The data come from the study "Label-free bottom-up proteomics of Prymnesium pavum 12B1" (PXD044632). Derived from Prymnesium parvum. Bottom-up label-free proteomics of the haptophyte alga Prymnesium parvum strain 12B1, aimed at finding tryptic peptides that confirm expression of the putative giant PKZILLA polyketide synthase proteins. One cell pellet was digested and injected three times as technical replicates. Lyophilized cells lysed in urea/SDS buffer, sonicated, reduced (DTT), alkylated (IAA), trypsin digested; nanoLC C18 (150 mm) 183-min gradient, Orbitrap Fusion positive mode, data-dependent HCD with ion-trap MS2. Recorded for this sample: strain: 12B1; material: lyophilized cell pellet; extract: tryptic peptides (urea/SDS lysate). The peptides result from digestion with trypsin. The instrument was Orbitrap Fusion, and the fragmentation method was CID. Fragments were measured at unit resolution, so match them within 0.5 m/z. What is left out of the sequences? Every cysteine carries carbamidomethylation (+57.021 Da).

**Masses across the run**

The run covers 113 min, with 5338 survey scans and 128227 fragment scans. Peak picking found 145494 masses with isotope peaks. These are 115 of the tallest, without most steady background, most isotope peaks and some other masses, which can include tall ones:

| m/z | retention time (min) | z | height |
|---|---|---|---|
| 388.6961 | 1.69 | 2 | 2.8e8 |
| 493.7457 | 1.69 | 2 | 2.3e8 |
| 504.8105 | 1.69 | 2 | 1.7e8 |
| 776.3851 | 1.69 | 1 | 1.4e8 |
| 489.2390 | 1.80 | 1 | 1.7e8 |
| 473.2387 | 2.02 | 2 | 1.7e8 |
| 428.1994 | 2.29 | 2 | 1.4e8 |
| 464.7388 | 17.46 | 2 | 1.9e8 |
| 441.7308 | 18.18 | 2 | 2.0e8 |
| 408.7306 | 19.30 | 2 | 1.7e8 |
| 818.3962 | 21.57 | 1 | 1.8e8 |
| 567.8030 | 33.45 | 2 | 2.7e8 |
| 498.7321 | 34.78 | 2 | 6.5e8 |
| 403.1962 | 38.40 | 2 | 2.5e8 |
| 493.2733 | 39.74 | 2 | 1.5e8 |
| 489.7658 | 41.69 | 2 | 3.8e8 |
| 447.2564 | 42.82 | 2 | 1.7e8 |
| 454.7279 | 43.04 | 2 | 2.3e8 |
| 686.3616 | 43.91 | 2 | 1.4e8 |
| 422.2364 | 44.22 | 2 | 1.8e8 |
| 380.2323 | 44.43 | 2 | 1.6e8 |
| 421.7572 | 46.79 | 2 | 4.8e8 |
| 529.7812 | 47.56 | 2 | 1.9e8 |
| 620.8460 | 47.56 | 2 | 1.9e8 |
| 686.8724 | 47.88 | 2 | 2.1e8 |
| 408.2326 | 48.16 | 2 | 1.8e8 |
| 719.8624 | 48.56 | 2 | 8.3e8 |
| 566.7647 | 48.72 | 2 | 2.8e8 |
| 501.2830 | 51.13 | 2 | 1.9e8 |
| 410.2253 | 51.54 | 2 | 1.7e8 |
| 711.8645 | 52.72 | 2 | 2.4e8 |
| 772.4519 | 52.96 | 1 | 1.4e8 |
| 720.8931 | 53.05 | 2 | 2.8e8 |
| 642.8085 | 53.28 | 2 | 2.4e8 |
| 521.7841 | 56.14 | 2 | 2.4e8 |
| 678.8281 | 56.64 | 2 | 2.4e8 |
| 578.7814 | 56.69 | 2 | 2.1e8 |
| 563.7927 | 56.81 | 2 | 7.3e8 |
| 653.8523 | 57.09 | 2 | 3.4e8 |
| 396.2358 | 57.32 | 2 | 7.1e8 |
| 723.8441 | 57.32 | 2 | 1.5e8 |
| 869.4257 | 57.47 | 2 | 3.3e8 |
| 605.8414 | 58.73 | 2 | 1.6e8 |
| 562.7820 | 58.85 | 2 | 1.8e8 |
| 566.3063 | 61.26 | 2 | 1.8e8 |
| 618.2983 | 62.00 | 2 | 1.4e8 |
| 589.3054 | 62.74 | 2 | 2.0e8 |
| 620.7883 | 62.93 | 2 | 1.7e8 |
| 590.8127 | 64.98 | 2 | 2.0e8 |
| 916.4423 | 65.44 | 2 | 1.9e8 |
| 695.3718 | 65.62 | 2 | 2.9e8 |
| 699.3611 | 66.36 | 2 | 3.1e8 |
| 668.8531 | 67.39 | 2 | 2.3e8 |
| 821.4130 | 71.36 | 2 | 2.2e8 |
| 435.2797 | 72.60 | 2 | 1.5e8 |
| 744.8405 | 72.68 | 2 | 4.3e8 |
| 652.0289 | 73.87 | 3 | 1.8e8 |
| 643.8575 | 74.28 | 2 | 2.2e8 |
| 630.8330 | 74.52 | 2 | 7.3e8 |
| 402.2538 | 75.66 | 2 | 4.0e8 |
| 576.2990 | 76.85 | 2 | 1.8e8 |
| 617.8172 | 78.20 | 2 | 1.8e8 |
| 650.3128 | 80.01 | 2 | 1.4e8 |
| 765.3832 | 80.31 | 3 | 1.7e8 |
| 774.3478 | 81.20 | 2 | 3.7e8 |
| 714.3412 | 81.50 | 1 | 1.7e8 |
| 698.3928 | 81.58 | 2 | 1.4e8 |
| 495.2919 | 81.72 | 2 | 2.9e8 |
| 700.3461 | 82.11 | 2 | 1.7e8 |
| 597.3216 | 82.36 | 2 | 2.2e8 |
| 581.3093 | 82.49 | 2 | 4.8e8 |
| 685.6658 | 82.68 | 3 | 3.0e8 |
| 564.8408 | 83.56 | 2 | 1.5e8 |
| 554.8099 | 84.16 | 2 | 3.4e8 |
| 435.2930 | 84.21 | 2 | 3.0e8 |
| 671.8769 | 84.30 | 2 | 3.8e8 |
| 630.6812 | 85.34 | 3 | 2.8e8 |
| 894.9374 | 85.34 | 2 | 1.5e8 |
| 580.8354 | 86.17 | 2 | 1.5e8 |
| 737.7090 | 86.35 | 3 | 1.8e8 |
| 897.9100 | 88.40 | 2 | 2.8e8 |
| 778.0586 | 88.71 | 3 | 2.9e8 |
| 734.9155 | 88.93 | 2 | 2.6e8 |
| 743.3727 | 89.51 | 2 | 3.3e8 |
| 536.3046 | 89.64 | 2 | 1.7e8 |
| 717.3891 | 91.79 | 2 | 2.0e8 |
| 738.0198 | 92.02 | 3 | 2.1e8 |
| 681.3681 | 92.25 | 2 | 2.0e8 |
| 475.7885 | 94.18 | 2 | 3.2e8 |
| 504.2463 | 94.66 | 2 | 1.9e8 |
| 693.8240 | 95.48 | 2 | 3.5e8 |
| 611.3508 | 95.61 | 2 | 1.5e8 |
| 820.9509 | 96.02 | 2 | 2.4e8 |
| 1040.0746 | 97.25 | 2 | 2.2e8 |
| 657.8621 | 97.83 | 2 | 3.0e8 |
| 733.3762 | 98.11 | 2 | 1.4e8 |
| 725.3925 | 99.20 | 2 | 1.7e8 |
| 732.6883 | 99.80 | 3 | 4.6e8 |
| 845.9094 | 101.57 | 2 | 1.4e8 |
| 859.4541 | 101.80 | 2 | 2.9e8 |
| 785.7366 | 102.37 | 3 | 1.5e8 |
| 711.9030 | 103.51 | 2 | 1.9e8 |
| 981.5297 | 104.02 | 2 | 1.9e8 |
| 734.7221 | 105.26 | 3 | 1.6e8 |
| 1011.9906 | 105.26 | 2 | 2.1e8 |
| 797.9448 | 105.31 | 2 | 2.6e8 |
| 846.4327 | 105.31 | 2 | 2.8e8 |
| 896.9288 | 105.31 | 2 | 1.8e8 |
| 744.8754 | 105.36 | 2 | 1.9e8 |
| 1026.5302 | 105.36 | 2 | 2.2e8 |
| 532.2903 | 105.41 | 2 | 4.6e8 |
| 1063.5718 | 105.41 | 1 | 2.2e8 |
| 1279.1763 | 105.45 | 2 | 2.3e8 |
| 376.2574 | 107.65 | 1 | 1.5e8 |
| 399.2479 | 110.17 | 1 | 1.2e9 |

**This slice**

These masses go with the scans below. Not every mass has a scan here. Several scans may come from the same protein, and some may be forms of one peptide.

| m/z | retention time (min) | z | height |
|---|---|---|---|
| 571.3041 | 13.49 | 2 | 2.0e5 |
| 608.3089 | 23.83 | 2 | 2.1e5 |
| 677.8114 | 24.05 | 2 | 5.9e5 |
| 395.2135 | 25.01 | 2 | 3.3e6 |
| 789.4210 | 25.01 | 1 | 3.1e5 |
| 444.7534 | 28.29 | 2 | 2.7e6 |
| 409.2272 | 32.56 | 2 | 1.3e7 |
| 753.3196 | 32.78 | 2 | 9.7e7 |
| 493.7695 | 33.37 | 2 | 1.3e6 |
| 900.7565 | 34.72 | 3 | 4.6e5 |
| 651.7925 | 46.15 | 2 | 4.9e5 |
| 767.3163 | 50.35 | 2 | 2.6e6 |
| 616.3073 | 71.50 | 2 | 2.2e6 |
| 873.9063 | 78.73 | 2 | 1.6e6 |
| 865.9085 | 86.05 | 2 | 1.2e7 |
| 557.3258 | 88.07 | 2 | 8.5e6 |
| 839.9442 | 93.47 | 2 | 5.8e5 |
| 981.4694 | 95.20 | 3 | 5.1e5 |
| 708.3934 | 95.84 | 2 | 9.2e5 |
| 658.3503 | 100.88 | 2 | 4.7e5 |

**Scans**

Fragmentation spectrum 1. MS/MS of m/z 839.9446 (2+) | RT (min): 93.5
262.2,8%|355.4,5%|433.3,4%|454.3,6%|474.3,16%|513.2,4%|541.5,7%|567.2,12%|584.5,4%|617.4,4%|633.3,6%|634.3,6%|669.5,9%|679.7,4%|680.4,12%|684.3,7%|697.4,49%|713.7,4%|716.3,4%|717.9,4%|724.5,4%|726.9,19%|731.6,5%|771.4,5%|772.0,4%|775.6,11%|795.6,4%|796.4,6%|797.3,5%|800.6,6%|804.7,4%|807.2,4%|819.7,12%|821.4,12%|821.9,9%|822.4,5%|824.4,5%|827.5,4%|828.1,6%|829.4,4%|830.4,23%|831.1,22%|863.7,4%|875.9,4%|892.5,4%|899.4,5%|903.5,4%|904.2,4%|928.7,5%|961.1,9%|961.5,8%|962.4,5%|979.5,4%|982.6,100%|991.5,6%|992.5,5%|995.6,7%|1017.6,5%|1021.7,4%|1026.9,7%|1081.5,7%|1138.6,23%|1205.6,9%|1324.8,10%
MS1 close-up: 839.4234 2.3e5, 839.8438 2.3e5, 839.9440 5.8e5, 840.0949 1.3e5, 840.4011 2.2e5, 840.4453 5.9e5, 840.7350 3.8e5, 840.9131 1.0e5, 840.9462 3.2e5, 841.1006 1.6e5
Marked peaks: 262.2 y2 | 474.3 y4 | 684.3 y6 | 771.4 y7 | 982.6 y9 | 1081.5 y10 | 1138.6 y11 | 1324.8 y12 | 726.9 y13++ | 355.4 b3 | 697.4 b6 | 995.6 b9 | 1205.6 b11 | 680.4 b6-NH3 | 669.5 a6 | 831.1 precursor-H2O++
Candidates:
* LIQWGVPNSPLPDSR (prob. 99%)
Protein: Protein kinase domain-containing protein (AB1Y20_001470, A0AB34K9N7)

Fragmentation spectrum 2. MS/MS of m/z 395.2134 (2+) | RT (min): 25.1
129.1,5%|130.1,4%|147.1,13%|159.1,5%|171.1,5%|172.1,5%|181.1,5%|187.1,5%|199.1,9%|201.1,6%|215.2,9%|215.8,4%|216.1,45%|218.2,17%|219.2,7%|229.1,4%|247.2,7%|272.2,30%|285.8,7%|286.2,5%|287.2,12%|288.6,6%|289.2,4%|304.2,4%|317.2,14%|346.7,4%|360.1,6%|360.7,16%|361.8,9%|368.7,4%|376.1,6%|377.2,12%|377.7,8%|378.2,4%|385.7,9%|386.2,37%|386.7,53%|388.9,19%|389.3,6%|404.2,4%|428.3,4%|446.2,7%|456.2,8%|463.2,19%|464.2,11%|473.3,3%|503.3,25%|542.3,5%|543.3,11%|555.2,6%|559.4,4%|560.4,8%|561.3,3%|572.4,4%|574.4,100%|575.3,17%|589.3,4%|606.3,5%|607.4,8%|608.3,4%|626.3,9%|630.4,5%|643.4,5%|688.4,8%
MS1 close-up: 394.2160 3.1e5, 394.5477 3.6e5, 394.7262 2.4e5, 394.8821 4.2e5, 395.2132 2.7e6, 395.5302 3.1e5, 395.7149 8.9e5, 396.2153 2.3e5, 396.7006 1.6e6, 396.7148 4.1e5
Marked peaks: 147.1 y1 | 218.2 y2 | 317.2 y3 | 503.3 y4 | 574.4 y5 | 688.4 y6 | 216.1 b2 | 287.2 b3 | 473.3 b4 | 572.4 b5 | 643.4 b6 | 129.1 y1-H2O | 201.1 y2-NH3 | 199.1 b2-NH3 | 456.2 b4-NH3 | 555.2 b5-NH3 | 626.3 b6-NH3 | 386.7 precursor-H2O++ | 159.1 imm. W | 575.3 y5 isotope
Candidates:
* TNAWVAK (prob. 99%)
Protein: CobW C-terminal domain-containing protein (AB1Y20_004920, A0AB34IY23)

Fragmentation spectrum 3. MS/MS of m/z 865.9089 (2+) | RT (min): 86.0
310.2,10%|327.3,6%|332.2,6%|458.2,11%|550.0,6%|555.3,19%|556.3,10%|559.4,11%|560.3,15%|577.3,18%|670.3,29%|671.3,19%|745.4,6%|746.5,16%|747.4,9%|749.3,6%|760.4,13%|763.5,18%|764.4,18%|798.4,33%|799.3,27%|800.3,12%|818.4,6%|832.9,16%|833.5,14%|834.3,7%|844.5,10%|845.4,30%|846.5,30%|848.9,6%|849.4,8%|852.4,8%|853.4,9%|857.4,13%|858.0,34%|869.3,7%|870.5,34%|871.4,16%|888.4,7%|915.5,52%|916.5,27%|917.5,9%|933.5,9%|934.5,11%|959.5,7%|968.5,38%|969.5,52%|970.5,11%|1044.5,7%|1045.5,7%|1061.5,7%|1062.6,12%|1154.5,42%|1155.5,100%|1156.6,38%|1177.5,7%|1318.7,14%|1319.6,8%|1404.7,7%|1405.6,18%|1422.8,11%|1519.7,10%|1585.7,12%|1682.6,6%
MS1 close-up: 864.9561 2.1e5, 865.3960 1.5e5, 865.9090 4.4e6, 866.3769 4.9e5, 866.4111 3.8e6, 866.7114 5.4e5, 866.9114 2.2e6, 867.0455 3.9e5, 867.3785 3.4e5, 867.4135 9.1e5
Marked peaks: 555.3 y4 | 670.3 y5 | 798.4 y6 | 869.3 y7 | 968.5 y8 | 1154.5 y9 | 327.3 b3 | 577.3 b5 | 763.5 b6 | 933.5 b8 | 1061.5 b9 | 852.4 y7-NH3 | 559.4 b5-H2O | 560.3 b5-NH3 | 745.4 b6-H2O | 746.5 b6-NH3 | 844.5 b7-H2O | 915.5 b8-H2O | 1044.5 b9-NH3 | 310.2 y2 or b3-NH3 | 747.4 b6-NH3 isotope
Candidates:
* VLNSYWVAQDNMYK (prob. 99%)
Protein: Ribosomal protein L15 (AB1Y20_006110, A0AB34J379)

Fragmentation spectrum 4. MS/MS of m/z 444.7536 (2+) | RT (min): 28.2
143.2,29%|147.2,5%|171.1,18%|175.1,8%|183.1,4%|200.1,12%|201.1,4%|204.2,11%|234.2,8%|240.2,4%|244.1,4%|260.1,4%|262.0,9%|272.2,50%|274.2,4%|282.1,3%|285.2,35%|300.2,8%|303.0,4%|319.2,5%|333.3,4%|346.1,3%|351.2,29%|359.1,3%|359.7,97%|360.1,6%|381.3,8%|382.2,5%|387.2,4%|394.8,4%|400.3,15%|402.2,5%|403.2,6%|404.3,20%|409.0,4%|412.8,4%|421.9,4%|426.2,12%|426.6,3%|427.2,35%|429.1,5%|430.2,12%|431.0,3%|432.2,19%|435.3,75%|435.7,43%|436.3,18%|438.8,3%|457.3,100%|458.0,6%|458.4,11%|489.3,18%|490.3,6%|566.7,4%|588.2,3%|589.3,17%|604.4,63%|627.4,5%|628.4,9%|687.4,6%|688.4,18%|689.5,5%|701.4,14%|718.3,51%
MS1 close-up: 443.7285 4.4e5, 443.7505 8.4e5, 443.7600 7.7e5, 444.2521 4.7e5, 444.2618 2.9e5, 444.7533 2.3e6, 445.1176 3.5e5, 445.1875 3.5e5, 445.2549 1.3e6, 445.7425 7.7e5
Marked peaks: 175.1 y1 | 272.2 y2 | 400.3 y3 | 457.3 y4 | 604.4 y5 | 718.3 y6 | 359.7 y6++ | 171.1 b2 | 285.2 b3 | 432.2 b4 | 489.3 b5 | 701.4 y6-NH3 | 143.2 a2 | 435.3 precursor-H2O++ | 490.3 b5 isotope
Candidates:
* GINFGKPR (prob. 99%)
Protein: Ribosomal protein L15 (AB1Y20_006110, A0AB34J379)

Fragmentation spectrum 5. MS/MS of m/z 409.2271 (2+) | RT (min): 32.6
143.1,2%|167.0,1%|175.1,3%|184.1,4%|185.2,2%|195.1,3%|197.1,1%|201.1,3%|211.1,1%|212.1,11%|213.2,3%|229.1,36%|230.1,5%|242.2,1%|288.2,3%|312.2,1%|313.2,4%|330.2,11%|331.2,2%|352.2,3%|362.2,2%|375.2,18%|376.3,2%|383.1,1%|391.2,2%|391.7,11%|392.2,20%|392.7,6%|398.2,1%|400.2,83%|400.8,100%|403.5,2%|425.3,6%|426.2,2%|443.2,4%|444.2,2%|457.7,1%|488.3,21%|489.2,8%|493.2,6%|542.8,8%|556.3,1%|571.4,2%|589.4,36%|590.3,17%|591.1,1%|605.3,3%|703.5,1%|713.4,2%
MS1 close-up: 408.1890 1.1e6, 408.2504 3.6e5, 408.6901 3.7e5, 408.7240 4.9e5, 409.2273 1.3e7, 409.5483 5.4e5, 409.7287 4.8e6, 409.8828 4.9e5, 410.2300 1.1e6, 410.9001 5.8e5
Marked peaks: 175.1 y1 | 288.2 y2 | 375.2 y3 | 488.3 y4 | 589.4 y5 | 352.2 y6++ | 229.1 b2 | 330.2 b3 | 443.2 b4 | 571.4 y5-H2O | 212.1 b2-NH3 | 313.2 b3-NH3 | 425.3 b4-H2O | 201.1 a2 | 400.2 precursor-H2O++ | 376.3 y3 isotope | 489.2 y4 isotope | 590.3 y5 isotope
Candidates:
* NNTLSLR (prob. 99%)
Protein: Ribosomal protein L15 (AB1Y20_006110, A0AB34J379)

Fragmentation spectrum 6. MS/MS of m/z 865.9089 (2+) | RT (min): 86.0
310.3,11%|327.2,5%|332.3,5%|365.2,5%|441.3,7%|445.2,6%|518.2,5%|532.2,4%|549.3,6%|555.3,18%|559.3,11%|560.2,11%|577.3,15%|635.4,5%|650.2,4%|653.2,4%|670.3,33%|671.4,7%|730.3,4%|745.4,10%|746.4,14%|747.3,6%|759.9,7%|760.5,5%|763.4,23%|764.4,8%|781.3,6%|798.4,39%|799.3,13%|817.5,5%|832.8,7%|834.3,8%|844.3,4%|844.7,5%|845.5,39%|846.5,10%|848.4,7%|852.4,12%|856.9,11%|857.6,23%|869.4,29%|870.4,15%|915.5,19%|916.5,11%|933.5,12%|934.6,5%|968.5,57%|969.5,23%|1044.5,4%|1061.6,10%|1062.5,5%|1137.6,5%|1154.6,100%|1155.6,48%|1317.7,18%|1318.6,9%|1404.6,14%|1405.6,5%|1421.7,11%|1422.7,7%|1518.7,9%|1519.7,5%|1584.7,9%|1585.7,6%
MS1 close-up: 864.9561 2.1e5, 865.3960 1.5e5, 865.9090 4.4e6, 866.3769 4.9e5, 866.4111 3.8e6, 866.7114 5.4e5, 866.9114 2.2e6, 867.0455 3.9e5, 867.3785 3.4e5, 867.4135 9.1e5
Same precursor as scan 3 and at about the same time. Shared peaks include scan 3's b8, b9, y4, y5, y6, y7, y8 and y9.
Marked peaks: 441.3 y3 | 555.3 y4 | 670.3 y5 | 798.4 y6 | 869.4 y7 | 968.5 y8 | 1154.6 y9 | 1317.7 y10 | 1404.6 y11 | 1518.7 y12 | 759.9 y12++ | 327.2 b3 | 577.3 b5 | 763.4 b6 | 933.5 b8 | 1061.6 b9 | 1421.7 b12 | 1584.7 b13 | 781.3 y6-NH3 | 852.4 y7-NH3 | 1137.6 y9-NH3 | 559.3 b5-H2O | 560.2 b5-NH3 | 745.4 b6-H2O | 746.4 b6-NH3 | 844.3 b7-H2O | 845.5 b7-NH3 | 915.5 b8-H2O | 1044.5 b9-NH3 | 549.3 a5 | 310.3 y2 or b3-NH3 | 856.9 precursor-H2O++ | 671.4 y5 isotope | 747.3 b6-NH3 isotope | 764.4 b6 isotope | 799.3 y6 isotope | 846.5 b7-NH3 isotope | 870.4 y7 isotope | 934.6 b8 isotope | 969.5 y8 isotope | 1062.5 b9 isotope | 1155.6 y9 isotope | 1318.6 y10 isotope | 1405.6 y11 isotope | 1422.7 b12 isotope | 1519.7 y12 isotope | 1585.7 b13 isotope
Candidates:
* VLNSYWVAQDNMYK (prob. 99%)
Protein: Ribosomal protein L15 (AB1Y20_006110, A0AB34J379)

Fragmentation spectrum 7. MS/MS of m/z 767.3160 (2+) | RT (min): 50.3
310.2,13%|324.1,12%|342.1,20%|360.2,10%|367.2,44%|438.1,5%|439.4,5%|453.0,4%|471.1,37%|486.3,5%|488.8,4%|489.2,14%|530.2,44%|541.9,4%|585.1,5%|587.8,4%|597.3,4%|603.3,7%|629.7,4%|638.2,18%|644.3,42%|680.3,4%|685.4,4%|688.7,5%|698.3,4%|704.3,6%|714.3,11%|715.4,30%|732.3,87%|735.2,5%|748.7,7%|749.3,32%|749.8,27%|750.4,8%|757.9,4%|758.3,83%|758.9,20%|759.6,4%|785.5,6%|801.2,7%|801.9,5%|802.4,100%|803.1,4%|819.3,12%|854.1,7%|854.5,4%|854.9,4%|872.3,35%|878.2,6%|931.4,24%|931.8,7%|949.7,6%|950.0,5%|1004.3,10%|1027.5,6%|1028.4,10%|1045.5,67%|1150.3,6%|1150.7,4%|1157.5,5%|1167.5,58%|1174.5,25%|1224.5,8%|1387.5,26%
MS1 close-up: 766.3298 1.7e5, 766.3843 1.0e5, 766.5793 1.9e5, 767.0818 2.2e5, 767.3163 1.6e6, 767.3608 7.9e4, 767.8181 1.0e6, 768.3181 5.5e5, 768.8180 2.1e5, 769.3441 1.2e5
Marked peaks: 310.2 y2 | 367.2 y3 | 530.2 y4 | 644.3 y5 | 715.4 y6 | 802.4 y7 | 931.4 y8 | 1045.5 y9 | 1174.5 y10 | 587.8 y10++ | 638.2 y11++ | 688.7 y12++ | 360.2 b3 | 489.2 b4 | 603.3 b5 | 732.3 b6 | 819.3 b7 | 1004.3 b9 | 1167.5 b10 | 1224.5 b11 | 1387.5 b12 | 698.3 y6-NH3 | 1027.5 y9-H2O | 1028.4 y9-NH3 | 1157.5 y10-NH3 | 342.1 b3-H2O | 471.1 b4-H2O | 585.1 b5-H2O | 714.3 b6-H2O | 872.3 b8-H2O | 704.3 a6 | 758.3 precursor-H2O++
Candidates:
* [Formyl]-ETTENESANYGYK (prob. 90%)
Protein: Photosystem II protein D1 (psbA, Q8MAC2)

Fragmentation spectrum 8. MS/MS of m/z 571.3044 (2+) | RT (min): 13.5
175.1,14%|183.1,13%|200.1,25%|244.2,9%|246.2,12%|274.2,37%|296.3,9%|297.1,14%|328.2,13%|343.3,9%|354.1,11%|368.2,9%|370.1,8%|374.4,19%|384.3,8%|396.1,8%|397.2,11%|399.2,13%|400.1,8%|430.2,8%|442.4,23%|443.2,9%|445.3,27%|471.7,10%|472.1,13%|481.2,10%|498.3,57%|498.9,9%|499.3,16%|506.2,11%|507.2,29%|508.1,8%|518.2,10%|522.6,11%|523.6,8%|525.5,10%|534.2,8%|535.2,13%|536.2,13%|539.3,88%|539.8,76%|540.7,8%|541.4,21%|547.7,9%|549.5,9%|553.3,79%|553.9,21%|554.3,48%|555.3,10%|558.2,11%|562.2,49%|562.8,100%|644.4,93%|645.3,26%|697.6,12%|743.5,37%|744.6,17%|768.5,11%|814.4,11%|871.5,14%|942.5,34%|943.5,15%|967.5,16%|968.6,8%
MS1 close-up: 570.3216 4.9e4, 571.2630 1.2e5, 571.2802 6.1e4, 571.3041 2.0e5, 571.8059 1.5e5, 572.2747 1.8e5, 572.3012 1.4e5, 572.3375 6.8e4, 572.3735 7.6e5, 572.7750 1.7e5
Marked peaks: 175.1 y1 | 246.2 y2 | 445.3 y4 | 644.4 y6 | 743.5 y7 | 871.5 y8 | 942.5 y9 | 200.1 b2 | 399.2 b4 | 498.3 b5 | 768.5 b8 | 967.5 b10 | 183.1 b2-NH3 | 562.8 precursor-H2O++ | 645.3 y6 isotope | 744.6 y7 isotope | 943.5 y9 isotope | 968.6 b10 isotope
Candidates:
* AQAQVAQAQAR (prob. 99%)
Protein: Heterogeneous nuclear ribonucleoprotein Q acidic domain-containing protein (AB1Y20_007271, A0AB34IWN8)

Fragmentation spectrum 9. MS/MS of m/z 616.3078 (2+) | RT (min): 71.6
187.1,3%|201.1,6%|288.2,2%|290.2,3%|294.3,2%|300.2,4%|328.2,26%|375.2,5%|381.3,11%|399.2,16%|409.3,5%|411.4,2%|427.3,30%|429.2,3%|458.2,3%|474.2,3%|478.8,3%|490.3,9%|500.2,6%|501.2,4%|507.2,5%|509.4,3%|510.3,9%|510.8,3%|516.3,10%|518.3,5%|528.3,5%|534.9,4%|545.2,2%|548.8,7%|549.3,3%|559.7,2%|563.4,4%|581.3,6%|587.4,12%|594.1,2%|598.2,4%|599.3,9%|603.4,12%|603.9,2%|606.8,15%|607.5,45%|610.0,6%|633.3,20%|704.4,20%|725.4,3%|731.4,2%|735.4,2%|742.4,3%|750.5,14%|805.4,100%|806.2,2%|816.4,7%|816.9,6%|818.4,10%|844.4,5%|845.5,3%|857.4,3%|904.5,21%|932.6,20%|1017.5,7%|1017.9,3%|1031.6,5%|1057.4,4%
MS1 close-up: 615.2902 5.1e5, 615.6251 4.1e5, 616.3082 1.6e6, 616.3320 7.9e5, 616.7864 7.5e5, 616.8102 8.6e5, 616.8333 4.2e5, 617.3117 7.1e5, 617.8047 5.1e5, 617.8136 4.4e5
Marked peaks: 290.2 y2 | 518.3 y4 | 633.3 y5 | 704.4 y6 | 805.4 y7 | 904.5 y8 | 1017.5 y9 | 509.4 y9++ | 328.2 b3 | 427.3 b4 | 528.3 b5 | 599.3 b6 | 1057.4 b10 | 409.3 b4-H2O | 510.3 b5-H2O | 581.3 b6-H2O | 187.1 a2 | 300.2 a3 | 399.2 a4 | 607.5 precursor-H2O++
Candidates:
* VDLVTADDLDR (prob. 99%)
Protein: CobW C-terminal domain-containing protein (AB1Y20_004920, A0AB34IY23)

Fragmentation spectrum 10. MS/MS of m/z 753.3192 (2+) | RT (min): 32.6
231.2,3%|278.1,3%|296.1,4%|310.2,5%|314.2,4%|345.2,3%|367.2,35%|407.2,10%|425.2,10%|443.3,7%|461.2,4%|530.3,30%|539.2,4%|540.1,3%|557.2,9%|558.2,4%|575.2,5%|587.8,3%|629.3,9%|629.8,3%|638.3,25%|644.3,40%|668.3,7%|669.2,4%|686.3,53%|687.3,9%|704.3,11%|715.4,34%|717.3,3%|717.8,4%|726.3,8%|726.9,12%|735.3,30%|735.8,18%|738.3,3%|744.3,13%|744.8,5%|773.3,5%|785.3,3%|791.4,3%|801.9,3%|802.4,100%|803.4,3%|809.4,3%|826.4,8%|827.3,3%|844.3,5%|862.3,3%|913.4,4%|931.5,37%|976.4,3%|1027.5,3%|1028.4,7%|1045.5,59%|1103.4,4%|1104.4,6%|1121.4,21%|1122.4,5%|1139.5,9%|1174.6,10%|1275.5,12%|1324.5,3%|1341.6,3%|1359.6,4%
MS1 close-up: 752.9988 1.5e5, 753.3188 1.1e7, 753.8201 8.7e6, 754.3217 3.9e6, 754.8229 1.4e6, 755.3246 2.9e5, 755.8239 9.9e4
Relative to scan 7, the neutral mass is about 27.99 Da lighter. Shared peaks include that scan's y5, y6, y7, y8, y9, y10, y10++ and y11++. Shifted by that mass: scan 7's b4 to 461.2, b5 to 575.2, b6 to 704.3, b7 to 791.4, b9 to 976.4.
Marked peaks: 310.2 y2 | 367.2 y3 | 530.3 y4 | 644.3 y5 | 715.4 y6 | 802.4 y7 | 931.5 y8 | 1045.5 y9 | 1174.6 y10 | 587.8 y10++ | 1275.5 y11 | 638.3 y11++ | 231.2 b2 | 461.2 b4 | 575.2 b5 | 704.3 b6 | 791.4 b7 | 862.3 b8 | 976.4 b9 | 1139.5 b10 | 785.3 y7-NH3 | 913.4 y8-H2O | 1027.5 y9-H2O | 1028.4 y9-NH3 | 629.3 y11-H2O++ | 314.2 b3-H2O | 443.3 b4-H2O | 557.2 b5-H2O | 686.3 b6-H2O | 773.3 b7-H2O | 1121.4 b10-H2O | 1341.6 b12-H2O | 744.3 precursor-H2O++ | 803.4 y7 isotope
Candidates:
* ETTENESANYGYK (prob. 99%)
Protein: Photosystem II protein D1 (psbA, Q8MAC2)

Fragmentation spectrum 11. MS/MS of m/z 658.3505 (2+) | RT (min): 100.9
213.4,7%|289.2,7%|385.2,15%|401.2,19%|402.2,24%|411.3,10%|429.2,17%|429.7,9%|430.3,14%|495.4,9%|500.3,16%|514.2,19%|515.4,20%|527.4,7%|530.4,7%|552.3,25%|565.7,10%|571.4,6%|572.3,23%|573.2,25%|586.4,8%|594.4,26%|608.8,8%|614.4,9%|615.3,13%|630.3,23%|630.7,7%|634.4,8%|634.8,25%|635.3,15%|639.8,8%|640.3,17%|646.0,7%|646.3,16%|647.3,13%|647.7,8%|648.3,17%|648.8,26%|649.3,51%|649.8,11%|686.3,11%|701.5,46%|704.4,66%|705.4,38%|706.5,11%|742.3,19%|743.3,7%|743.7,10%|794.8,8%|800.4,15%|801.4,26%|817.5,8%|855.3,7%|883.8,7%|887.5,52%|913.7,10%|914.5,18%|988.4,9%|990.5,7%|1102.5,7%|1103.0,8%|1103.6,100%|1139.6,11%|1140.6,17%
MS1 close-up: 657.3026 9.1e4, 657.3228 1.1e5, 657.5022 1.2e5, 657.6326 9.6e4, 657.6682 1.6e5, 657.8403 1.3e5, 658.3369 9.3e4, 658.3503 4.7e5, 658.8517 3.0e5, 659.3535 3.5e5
Marked peaks: 289.2 y2 | 402.2 y3 | 515.4 y4 | 630.3 y5 | 701.5 y6 | 887.5 y7 | 1103.6 y9 | 552.3 y9++ | 608.8 y10++ | 213.4 b2 | 429.2 b4 | 615.3 b5 | 686.3 b6 | 801.4 b7 | 914.5 b8 | 385.2 y3-NH3 | 411.3 b4-H2O | 401.2 a4 | 649.3 precursor-H2O++
Candidates:
* VIN[Deamidated]TWADILNR (prob. 98%)
Protein: Photosystem II protein D1 (psbA, Q8MAC2)

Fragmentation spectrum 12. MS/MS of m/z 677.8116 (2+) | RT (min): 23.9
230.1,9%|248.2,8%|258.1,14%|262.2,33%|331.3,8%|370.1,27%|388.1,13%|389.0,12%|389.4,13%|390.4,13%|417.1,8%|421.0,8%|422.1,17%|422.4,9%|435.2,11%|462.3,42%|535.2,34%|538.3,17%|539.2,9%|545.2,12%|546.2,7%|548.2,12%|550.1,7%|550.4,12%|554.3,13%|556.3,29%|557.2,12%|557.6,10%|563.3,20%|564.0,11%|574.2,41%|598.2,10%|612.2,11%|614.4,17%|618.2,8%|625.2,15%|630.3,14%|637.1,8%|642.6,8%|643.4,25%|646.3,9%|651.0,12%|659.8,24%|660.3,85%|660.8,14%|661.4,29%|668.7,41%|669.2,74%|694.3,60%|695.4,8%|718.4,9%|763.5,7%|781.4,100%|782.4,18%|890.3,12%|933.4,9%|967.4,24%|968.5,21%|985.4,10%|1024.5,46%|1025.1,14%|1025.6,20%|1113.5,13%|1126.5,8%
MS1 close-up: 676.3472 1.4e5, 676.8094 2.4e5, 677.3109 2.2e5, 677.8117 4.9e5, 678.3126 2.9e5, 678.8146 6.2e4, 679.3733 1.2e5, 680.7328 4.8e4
Marked peaks: 248.2 y2 | 422.1 y4 | 550.4 y5 | 694.3 y7 | 781.4 y8 | 967.4 y9 | 1024.5 y10 | 563.3 y11++ | 230.1 b3 | 331.3 b4 | 388.1 b5 | 574.2 b6 | 718.4 b8 | 933.4 b10 | 763.5 y8-H2O | 370.1 b5-H2O | 556.3 b6-H2O | 643.4 b7-H2O | 669.2 precursor-H2O++ | 557.2 b6-H2O isotope | 695.4 y7 isotope | 782.4 y8 isotope
Candidates:
* TGATGWSGSQSSTK (prob. 99%)
Protein: Uncharacterized protein (AB1Y20_012611, A0AB34IIC2)

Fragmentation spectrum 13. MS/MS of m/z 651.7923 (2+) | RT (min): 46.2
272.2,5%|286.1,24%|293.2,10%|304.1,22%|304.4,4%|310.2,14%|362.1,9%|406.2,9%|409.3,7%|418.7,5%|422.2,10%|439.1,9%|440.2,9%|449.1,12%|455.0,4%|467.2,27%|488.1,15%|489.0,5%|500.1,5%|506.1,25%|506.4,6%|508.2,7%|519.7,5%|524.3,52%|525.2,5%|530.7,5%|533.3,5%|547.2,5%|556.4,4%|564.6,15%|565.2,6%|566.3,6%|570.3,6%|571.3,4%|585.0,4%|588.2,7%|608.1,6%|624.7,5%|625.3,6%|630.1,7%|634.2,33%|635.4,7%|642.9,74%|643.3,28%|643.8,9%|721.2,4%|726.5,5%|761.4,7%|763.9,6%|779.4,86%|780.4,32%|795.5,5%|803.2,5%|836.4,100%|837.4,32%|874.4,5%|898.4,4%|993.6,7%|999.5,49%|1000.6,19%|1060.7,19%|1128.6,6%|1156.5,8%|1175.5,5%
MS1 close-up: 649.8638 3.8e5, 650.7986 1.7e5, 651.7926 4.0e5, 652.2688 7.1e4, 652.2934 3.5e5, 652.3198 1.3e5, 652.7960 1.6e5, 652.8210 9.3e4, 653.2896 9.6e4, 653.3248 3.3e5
Marked peaks: 310.2 y2 | 409.3 y3 | 625.3 y5 | 779.4 y7 | 836.4 y8 | 418.7 y8++ | 999.5 y9 | 1128.6 y10 | 304.1 b3 | 467.2 b4 | 1156.5 b11 | 293.2 y2-NH3 | 286.1 b3-H2O | 449.1 b4-H2O | 506.1 b5-H2O | 439.1 a4 | 524.3 y4 or b5 | 642.9 precursor-H2O++ | 780.4 y7 isotope | 837.4 y8 isotope | 1000.6 y9 isotope
Candidates:
* SSEYGPGTDVYK (prob. 99%)
Protein: Protein transport protein SEC23 (AB1Y20_010625, A0AB34IP75)

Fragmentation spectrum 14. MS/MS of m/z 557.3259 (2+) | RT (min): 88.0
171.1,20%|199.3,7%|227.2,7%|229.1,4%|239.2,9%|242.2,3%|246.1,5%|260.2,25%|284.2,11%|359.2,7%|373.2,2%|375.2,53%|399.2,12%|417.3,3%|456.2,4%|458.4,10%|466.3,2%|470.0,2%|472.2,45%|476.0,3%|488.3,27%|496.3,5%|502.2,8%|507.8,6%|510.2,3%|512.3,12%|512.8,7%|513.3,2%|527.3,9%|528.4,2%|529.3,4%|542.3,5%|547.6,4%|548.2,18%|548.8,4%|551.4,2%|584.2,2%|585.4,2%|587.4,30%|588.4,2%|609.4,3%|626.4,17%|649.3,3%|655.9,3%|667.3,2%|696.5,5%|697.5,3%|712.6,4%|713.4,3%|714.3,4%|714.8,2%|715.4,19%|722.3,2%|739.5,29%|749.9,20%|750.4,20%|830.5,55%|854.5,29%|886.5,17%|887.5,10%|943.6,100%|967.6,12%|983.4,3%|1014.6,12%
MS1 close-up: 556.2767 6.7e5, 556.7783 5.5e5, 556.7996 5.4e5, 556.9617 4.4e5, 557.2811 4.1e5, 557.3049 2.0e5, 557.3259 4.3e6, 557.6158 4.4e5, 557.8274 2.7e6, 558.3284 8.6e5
Marked peaks: 260.2 y2 | 375.2 y3 | 488.3 y4 | 587.4 y5 | 715.4 y6 | 830.5 y7 | 943.6 y8 | 472.2 y8++ | 1014.6 y9 | 507.8 y9++ | 171.1 b2 | 284.2 b3 | 399.2 b4 | 527.3 b5 | 626.4 b6 | 739.5 b7 | 854.5 b8 | 967.6 b9 | 242.2 y2-H2O | 510.2 b5-NH3 | 609.4 b6-NH3 | 548.2 precursor-H2O++ | 528.4 b5 isotope | 588.4 y5 isotope
Candidates:
* VALDQVIDLK (prob. 99%)
Protein: CobW C-terminal domain-containing protein (AB1Y20_004920, A0AB34IY23)

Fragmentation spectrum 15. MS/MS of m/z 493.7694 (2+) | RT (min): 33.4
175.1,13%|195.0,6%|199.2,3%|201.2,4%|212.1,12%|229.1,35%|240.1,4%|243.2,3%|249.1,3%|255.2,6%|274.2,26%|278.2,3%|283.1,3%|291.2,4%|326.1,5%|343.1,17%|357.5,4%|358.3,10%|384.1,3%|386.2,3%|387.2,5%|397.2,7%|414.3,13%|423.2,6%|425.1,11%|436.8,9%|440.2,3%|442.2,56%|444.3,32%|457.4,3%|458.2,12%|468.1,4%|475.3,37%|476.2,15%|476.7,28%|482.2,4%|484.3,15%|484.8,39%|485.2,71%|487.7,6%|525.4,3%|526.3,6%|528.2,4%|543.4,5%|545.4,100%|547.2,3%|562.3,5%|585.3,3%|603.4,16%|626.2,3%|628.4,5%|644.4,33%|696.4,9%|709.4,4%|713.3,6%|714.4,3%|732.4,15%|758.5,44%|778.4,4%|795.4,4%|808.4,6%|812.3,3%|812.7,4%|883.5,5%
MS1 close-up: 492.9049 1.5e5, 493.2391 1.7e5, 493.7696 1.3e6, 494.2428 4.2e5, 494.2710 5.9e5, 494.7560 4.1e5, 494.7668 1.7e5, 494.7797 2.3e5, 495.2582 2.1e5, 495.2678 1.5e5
Marked peaks: 175.1 y1 | 274.2 y2 | 444.3 y4 | 545.4 y5 | 644.4 y6 | 758.5 y7 | 436.8 y8++ | 229.1 b2 | 343.1 b3 | 442.2 b4 | 543.4 b5 | 713.3 b7 | 212.1 b2-NH3 | 326.1 b3-NH3 | 425.1 b4-NH3 | 526.3 b5-NH3 | 696.4 b7-NH3 | 795.4 b8-NH3 | 201.2 a2 | 485.2 precursor-H2O++ | 714.4 b7 isotope
Candidates:
* NNNVTGIVR (prob. 99%)
Protein: protein-tyrosine-phosphatase (AB1Y20_018667, A0AB34JNW4)

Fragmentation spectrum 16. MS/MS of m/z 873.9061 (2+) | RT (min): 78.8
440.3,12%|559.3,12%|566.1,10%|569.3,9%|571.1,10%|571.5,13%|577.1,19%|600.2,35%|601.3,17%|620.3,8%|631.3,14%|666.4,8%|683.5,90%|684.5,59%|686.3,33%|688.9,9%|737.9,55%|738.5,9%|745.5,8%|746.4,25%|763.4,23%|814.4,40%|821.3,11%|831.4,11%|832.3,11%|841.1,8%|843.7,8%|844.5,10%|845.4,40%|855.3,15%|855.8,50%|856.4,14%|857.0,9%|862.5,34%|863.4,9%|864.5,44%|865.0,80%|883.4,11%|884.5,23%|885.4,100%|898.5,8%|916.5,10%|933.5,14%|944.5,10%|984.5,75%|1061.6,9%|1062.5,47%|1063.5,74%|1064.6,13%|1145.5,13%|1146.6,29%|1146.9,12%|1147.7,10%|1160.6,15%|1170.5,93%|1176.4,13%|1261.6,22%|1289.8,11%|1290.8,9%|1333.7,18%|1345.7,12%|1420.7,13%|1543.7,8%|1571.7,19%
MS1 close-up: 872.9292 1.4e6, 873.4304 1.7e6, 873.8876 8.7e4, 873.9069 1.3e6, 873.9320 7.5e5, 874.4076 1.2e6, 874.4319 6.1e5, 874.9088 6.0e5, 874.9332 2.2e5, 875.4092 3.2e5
Compared with scan 3, this peptide measures about 15.99 Da heavier. Recurring here: that scan's b6, b8 and b9. Moved by the same mass: scan 3's y5 to 686.3, y6 to 814.4, y7 to 885.4, y8 to 984.5, y9 to 1170.5.
Marked peaks: 686.3 y5 | 814.4 y6 | 885.4 y7 | 984.5 y8 | 1170.5 y9 | 1333.7 y10 | 1420.7 y11 | 763.4 b6 | 862.5 b7 | 933.5 b8 | 1061.6 b9 | 440.3 y3-NH3 | 559.3 b5-H2O | 745.5 b6-H2O | 746.4 b6-NH3 | 844.5 b7-H2O | 845.4 b7-NH3 | 916.5 b8-NH3 | 865.0 precursor-H2O++ | 863.4 b7 isotope
Candidates:
* VLNSYWVAQDNM[Oxidation]YK (prob. 99%)
Protein: Ribosomal protein L15 (AB1Y20_006110, A0AB34J379)

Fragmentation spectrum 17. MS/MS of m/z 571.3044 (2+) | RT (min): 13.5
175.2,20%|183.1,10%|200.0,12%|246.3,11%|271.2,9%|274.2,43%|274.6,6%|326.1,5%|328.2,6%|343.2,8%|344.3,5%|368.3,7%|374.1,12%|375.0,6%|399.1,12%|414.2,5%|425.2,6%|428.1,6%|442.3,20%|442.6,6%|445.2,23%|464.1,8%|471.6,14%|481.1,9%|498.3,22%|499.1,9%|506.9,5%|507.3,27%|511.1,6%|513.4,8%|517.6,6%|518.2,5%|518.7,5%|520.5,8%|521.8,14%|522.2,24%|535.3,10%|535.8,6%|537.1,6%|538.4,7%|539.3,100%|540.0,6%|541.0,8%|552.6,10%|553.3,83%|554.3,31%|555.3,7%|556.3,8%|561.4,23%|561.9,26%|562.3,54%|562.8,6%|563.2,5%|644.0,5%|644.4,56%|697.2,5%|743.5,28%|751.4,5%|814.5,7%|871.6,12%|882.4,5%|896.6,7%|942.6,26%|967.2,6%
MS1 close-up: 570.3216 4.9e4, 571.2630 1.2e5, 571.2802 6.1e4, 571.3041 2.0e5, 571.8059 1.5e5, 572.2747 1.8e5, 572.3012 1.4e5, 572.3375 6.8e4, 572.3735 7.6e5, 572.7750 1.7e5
The same precursor as scan 8 and at about the same time. The peaks in common include that scan's b5, y1, y2, y4, y6, y7, y8 and y9.
Marked peaks: 175.2 y1 | 246.3 y2 | 445.2 y4 | 644.4 y6 | 743.5 y7 | 871.6 y8 | 942.6 y9 | 535.8 y10++ | 200.0 b2 | 271.2 b3 | 399.1 b4 | 498.3 b5 | 896.6 b9 | 556.3 y5-NH3 | 183.1 b2-NH3 | 751.4 b8-NH3 | 562.3 precursor-H2O++ | 499.1 b5 isotope
Candidates:
* AQAQVAQAQAR (prob. 99%)
Protein: Heterogeneous nuclear ribonucleoprotein Q acidic domain-containing protein (AB1Y20_007271, A0AB34IWN8)

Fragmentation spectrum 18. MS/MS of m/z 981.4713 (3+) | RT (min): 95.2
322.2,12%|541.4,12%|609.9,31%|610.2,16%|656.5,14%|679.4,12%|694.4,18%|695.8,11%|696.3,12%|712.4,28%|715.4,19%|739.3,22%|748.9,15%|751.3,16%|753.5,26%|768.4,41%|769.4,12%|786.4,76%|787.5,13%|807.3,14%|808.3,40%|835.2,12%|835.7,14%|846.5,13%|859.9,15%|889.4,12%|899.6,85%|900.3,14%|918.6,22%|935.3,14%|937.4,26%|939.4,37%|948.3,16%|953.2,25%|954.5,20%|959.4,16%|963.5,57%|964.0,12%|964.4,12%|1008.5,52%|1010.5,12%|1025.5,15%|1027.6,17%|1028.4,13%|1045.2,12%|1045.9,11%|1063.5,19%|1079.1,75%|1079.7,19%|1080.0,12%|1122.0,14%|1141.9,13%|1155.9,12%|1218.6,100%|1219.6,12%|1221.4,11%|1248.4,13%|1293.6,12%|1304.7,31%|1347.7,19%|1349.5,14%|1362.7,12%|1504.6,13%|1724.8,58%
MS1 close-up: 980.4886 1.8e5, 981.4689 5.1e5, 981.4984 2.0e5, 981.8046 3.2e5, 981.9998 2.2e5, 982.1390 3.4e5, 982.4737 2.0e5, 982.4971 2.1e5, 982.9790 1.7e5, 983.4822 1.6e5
Marked peaks: 322.2 y2 | 694.4 y6 | 751.3 y7 | 808.3 y8 | 937.4 y9 | 1008.5 y10 | 1218.6 y12 | 609.9 y12++ | 1347.7 y13 | 1079.1 y23++ | 715.4 b8 | 786.4 b9 | 954.5 b11 | 1025.5 b12 | 1724.8 b20 | 1362.7 y30-H2O++ | 768.4 b9-H2O | 769.4 b9-H2O isotope | 787.5 b9 isotope | 1219.6 y12 isotope
Candidates:
* SLALDGSAAPAAGGGAEQAEPIAEGGDGSIFR (prob. 90%)
Protein: Protein kinase domain-containing protein (AB1Y20_001470, A0AB34K9N7)

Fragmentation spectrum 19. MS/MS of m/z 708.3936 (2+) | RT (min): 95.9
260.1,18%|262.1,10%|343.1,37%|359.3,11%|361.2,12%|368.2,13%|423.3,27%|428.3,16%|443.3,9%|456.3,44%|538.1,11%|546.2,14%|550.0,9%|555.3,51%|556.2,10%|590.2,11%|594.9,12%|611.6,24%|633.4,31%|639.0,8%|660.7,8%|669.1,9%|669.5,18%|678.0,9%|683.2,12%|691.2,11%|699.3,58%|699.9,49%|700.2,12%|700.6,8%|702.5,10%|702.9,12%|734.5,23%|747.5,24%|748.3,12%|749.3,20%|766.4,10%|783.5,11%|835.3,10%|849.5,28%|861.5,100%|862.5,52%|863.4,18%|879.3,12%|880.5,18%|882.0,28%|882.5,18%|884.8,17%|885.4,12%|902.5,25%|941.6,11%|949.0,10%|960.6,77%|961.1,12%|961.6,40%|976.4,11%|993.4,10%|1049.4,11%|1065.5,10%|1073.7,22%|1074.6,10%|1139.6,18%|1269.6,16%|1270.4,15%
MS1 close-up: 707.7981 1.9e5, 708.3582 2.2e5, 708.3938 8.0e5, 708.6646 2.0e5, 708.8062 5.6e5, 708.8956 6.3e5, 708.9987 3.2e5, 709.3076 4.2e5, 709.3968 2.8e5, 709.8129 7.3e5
Marked peaks: 260.1 y2 | 423.3 y3 | 633.4 y5 | 747.5 y6 | 861.5 y7 | 960.6 y8 | 1073.7 y9 | 343.1 b3 | 456.3 b4 | 555.3 b5 | 669.5 b6 | 783.5 b7 | 880.5 b8 | 993.4 b9 | 1269.6 b11 | 766.4 b7-NH3 | 1139.6 b10-NH3 | 428.3 a4 | 699.3 precursor-H2O++ | 556.2 b5 isotope | 862.5 y7 isotope | 1074.6 y9 isotope
Candidates:
* DLNLVNNPIYLK (prob. 99%)
Protein: Dynein axonemal light chain 1 (AB1Y20_002842, A0AB34JAP1)

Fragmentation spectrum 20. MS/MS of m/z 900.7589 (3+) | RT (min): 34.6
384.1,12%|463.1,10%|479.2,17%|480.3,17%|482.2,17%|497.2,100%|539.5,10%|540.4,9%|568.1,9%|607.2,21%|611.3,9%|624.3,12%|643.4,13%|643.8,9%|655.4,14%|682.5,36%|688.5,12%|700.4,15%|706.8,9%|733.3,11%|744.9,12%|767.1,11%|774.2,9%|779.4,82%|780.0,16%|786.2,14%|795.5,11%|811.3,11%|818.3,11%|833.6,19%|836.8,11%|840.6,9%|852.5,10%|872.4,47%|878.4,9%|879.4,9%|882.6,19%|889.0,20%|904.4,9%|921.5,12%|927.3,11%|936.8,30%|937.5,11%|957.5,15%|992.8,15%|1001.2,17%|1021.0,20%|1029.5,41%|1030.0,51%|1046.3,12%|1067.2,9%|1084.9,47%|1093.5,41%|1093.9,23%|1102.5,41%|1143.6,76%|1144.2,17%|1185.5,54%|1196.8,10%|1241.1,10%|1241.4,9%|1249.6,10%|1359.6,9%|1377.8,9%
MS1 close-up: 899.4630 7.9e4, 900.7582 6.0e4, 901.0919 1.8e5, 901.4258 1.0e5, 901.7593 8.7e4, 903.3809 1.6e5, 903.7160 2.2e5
Marked peaks: 497.2 y4 | 682.5 y7 | 882.6 y9 | 779.4 y15++ | 872.4 y17++ | 1030.0 y20++ | 1093.5 y21++ | 1185.5 y23++ | 1249.6 y24++ | 643.4 b6 | 700.4 b7 | 957.5 b9 | 1143.6 b11 | 1377.8 b13 | 1067.2 b21++ | 1102.5 b22++ | 936.8 y18++ or b18-H2O++ | 1001.2 y19++ or b19-H2O++
Candidates:
* TTQALQGQEGEPHQQNAAEGGAPPQR (prob. 99%)
Protein: Uncharacterized protein (AB1Y20_011039, A0AB34IN68)

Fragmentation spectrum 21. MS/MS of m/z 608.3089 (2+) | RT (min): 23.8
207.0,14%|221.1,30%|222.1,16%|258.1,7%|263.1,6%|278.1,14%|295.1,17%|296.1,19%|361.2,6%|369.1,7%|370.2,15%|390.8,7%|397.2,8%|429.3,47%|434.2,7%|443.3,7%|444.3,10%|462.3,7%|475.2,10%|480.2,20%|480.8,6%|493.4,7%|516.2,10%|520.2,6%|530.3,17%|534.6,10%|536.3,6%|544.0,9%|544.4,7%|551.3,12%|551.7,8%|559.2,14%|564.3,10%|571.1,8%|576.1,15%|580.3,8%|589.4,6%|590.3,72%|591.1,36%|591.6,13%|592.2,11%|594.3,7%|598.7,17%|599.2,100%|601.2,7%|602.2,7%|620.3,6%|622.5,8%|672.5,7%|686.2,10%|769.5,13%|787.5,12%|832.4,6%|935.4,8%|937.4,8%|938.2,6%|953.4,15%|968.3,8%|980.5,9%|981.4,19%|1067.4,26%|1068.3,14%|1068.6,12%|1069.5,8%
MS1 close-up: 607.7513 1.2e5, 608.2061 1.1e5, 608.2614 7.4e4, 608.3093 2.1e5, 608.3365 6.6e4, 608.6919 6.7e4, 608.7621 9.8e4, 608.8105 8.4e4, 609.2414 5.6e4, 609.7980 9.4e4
Marked peaks: 429.3 y4 | 530.3 y5 | 672.5 y7 | 832.4 y8 | 480.8 y9++ | 544.4 b5 | 686.2 b7 | 787.5 b8 | 258.1 y2-NH3 | 769.5 b8-H2O | 516.2 a5 or y10++ | 599.2 precursor-H2O++
Candidates:
* ALAQCAATPGQK (prob. 99%)
Protein: Calpain catalytic domain-containing protein (AB1Y20_003686, A0AB34J8D1)

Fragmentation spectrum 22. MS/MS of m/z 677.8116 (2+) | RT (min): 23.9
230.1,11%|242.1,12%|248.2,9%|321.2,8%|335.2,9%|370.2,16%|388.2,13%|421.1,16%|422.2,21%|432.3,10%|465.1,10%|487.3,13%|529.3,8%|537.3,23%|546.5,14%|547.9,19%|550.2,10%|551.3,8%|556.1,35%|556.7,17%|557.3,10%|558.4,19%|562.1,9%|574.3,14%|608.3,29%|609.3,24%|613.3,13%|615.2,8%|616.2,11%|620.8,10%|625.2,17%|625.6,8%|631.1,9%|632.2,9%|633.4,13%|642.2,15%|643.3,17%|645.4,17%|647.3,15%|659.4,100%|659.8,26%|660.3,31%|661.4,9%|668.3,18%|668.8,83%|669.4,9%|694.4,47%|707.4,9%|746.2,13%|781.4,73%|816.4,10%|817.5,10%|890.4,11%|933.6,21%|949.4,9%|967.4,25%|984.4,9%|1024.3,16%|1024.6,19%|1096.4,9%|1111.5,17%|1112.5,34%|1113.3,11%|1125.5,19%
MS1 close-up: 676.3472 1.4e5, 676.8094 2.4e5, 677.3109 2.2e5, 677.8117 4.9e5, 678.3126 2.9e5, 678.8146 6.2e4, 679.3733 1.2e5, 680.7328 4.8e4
Same precursor as scan 12 and at about the same time. Shared peaks include scan 12's b10, y2, y4, y5, y7, y8, y9 and y10.
Marked peaks: 248.2 y2 | 335.2 y3 | 422.2 y4 | 550.2 y5 | 694.4 y7 | 781.4 y8 | 967.4 y9 | 1024.6 y10 | 1125.5 y11 | 230.1 b3 | 388.2 b5 | 574.3 b6 | 933.6 b10 | 370.2 b5-H2O | 556.1 b6-H2O | 643.3 b7-H2O | 668.8 precursor-H2O++
Candidates:
* TGATGWSGSQSSTK (prob. 99%)
Protein: Uncharacterized protein (AB1Y20_012611, A0AB34IIC2)

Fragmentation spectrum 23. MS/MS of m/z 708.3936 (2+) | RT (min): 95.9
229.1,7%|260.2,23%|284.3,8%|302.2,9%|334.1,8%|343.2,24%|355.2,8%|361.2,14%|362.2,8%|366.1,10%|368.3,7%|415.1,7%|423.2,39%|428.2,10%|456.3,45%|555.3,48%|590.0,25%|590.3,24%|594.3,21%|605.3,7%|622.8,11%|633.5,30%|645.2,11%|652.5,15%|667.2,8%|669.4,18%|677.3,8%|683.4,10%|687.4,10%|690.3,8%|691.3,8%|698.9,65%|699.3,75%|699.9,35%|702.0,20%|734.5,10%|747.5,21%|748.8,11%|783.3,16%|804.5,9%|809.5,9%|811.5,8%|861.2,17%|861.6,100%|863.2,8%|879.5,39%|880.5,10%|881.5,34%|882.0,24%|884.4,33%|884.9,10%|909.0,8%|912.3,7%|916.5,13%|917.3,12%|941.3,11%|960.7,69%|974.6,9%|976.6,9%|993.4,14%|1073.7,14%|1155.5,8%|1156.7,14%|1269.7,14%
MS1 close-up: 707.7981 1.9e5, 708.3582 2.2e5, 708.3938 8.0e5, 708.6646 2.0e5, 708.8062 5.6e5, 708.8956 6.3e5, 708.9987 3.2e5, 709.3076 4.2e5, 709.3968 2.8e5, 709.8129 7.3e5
Same precursor as scan 19 and at about the same time. Recurring here: that scan's b11, y2, y3, y5, y6, y7, y8 and y9.
Marked peaks: 260.2 y2 | 423.2 y3 | 633.5 y5 | 747.5 y6 | 861.6 y7 | 960.7 y8 | 1073.7 y9 | 594.3 y10++ | 229.1 b2 | 343.2 b3 | 456.3 b4 | 555.3 b5 | 669.4 b6 | 783.3 b7 | 993.4 b9 | 1156.7 b10 | 1269.7 b11 | 976.6 b9-NH3 | 428.2 a4 | 699.3 precursor-H2O++
Candidates:
* DLNLVNNPIYLK (prob. 99%)
Protein: Dynein axonemal light chain 1 (AB1Y20_002842, A0AB34JAP1)

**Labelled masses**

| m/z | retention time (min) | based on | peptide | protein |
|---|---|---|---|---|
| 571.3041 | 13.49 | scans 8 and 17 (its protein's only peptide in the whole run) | AQAQVAQAQAR | Heterogeneous nuclear ribonucleoprotein Q acidic domain-containing protein (A0AB34IWN8) (rests on one peptide) |
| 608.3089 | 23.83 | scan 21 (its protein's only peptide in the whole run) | ALAQCAATPGQK | Calpain catalytic domain-containing protein (A0AB34J8D1) (rests on one peptide) |
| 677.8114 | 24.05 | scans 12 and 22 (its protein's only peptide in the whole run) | TGATGWSGSQSSTK | Uncharacterized protein (A0AB34IIC2) (rests on one peptide) |
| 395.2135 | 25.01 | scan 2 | TNAWVAK | CobW C-terminal domain-containing protein (A0AB34IY23) |
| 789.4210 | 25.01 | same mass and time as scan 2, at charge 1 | TNAWVAK | CobW C-terminal domain-containing protein (A0AB34IY23) |
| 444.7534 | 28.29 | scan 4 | GINFGKPR | Ribosomal protein L15 (A0AB34J379) |
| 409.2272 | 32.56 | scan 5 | NNTLSLR | Ribosomal protein L15 (A0AB34J379) |
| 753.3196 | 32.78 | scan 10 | ETTENESANYGYK | psbA |
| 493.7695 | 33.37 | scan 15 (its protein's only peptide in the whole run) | NNNVTGIVR | protein-tyrosine-phosphatase (A0AB34JNW4) (rests on one peptide) |
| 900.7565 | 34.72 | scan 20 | TTQALQGQEGEPHQQNAAEGGAPPQR | Uncharacterized protein (A0AB34IN68) |
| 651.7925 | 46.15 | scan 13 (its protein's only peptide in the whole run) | SSEYGPGTDVYK | Protein transport protein SEC23 (A0AB34IP75) (rests on one peptide) |
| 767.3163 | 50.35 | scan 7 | [Formyl]-ETTENESANYGYK | psbA |
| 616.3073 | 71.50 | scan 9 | VDLVTADDLDR | CobW C-terminal domain-containing protein (A0AB34IY23) |
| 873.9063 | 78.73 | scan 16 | VLNSYWVAQDNM[Oxidation]YK | Ribosomal protein L15 (A0AB34J379) |
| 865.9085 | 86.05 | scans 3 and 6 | VLNSYWVAQDNMYK | Ribosomal protein L15 (A0AB34J379) |
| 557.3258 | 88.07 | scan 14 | VALDQVIDLK | CobW C-terminal domain-containing protein (A0AB34IY23) |
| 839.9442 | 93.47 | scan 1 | LIQWGVPNSPLPDSR | Protein kinase domain-containing protein (A0AB34K9N7) |
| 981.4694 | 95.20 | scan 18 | SLALDGSAAPAAGGGAEQAEPIAEGGDGSIFR | Protein kinase domain-containing protein (A0AB34K9N7) |
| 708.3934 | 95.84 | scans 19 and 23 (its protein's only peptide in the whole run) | DLNLVNNPIYLK | Dynein axonemal light chain 1 (A0AB34JAP1) (rests on one peptide) |
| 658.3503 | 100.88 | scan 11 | VIN[Deamidated]TWADILNR | psbA |

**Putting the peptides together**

- Scans 1 and 18: 2 peptides of Protein kinase domain-containing protein (AB1Y20_001470, A0AB34K9N7). These scans cover residues 45-76 and 299-313 of its 515 residues.
- Scans 2, 9 and 14: 3 peptides of CobW C-terminal domain-containing protein (AB1Y20_004920, A0AB34IY23). These scans cover residues 168-178, 200-209 and 252-258 of its 333 residues.
- Scans 3, 4, 5, 6 and 16: 3 peptides of Ribosomal protein L15 (AB1Y20_006110, A0AB34J379). These scans cover residues 78-85, 115-128 and 195-201 of its 204 residues.
- Scans 7, 10 and 11: 2 peptides of Photosystem II protein D1 (psbA, Q8MAC2). These scans cover residues 213-225 and 300-310 of its 312 residues.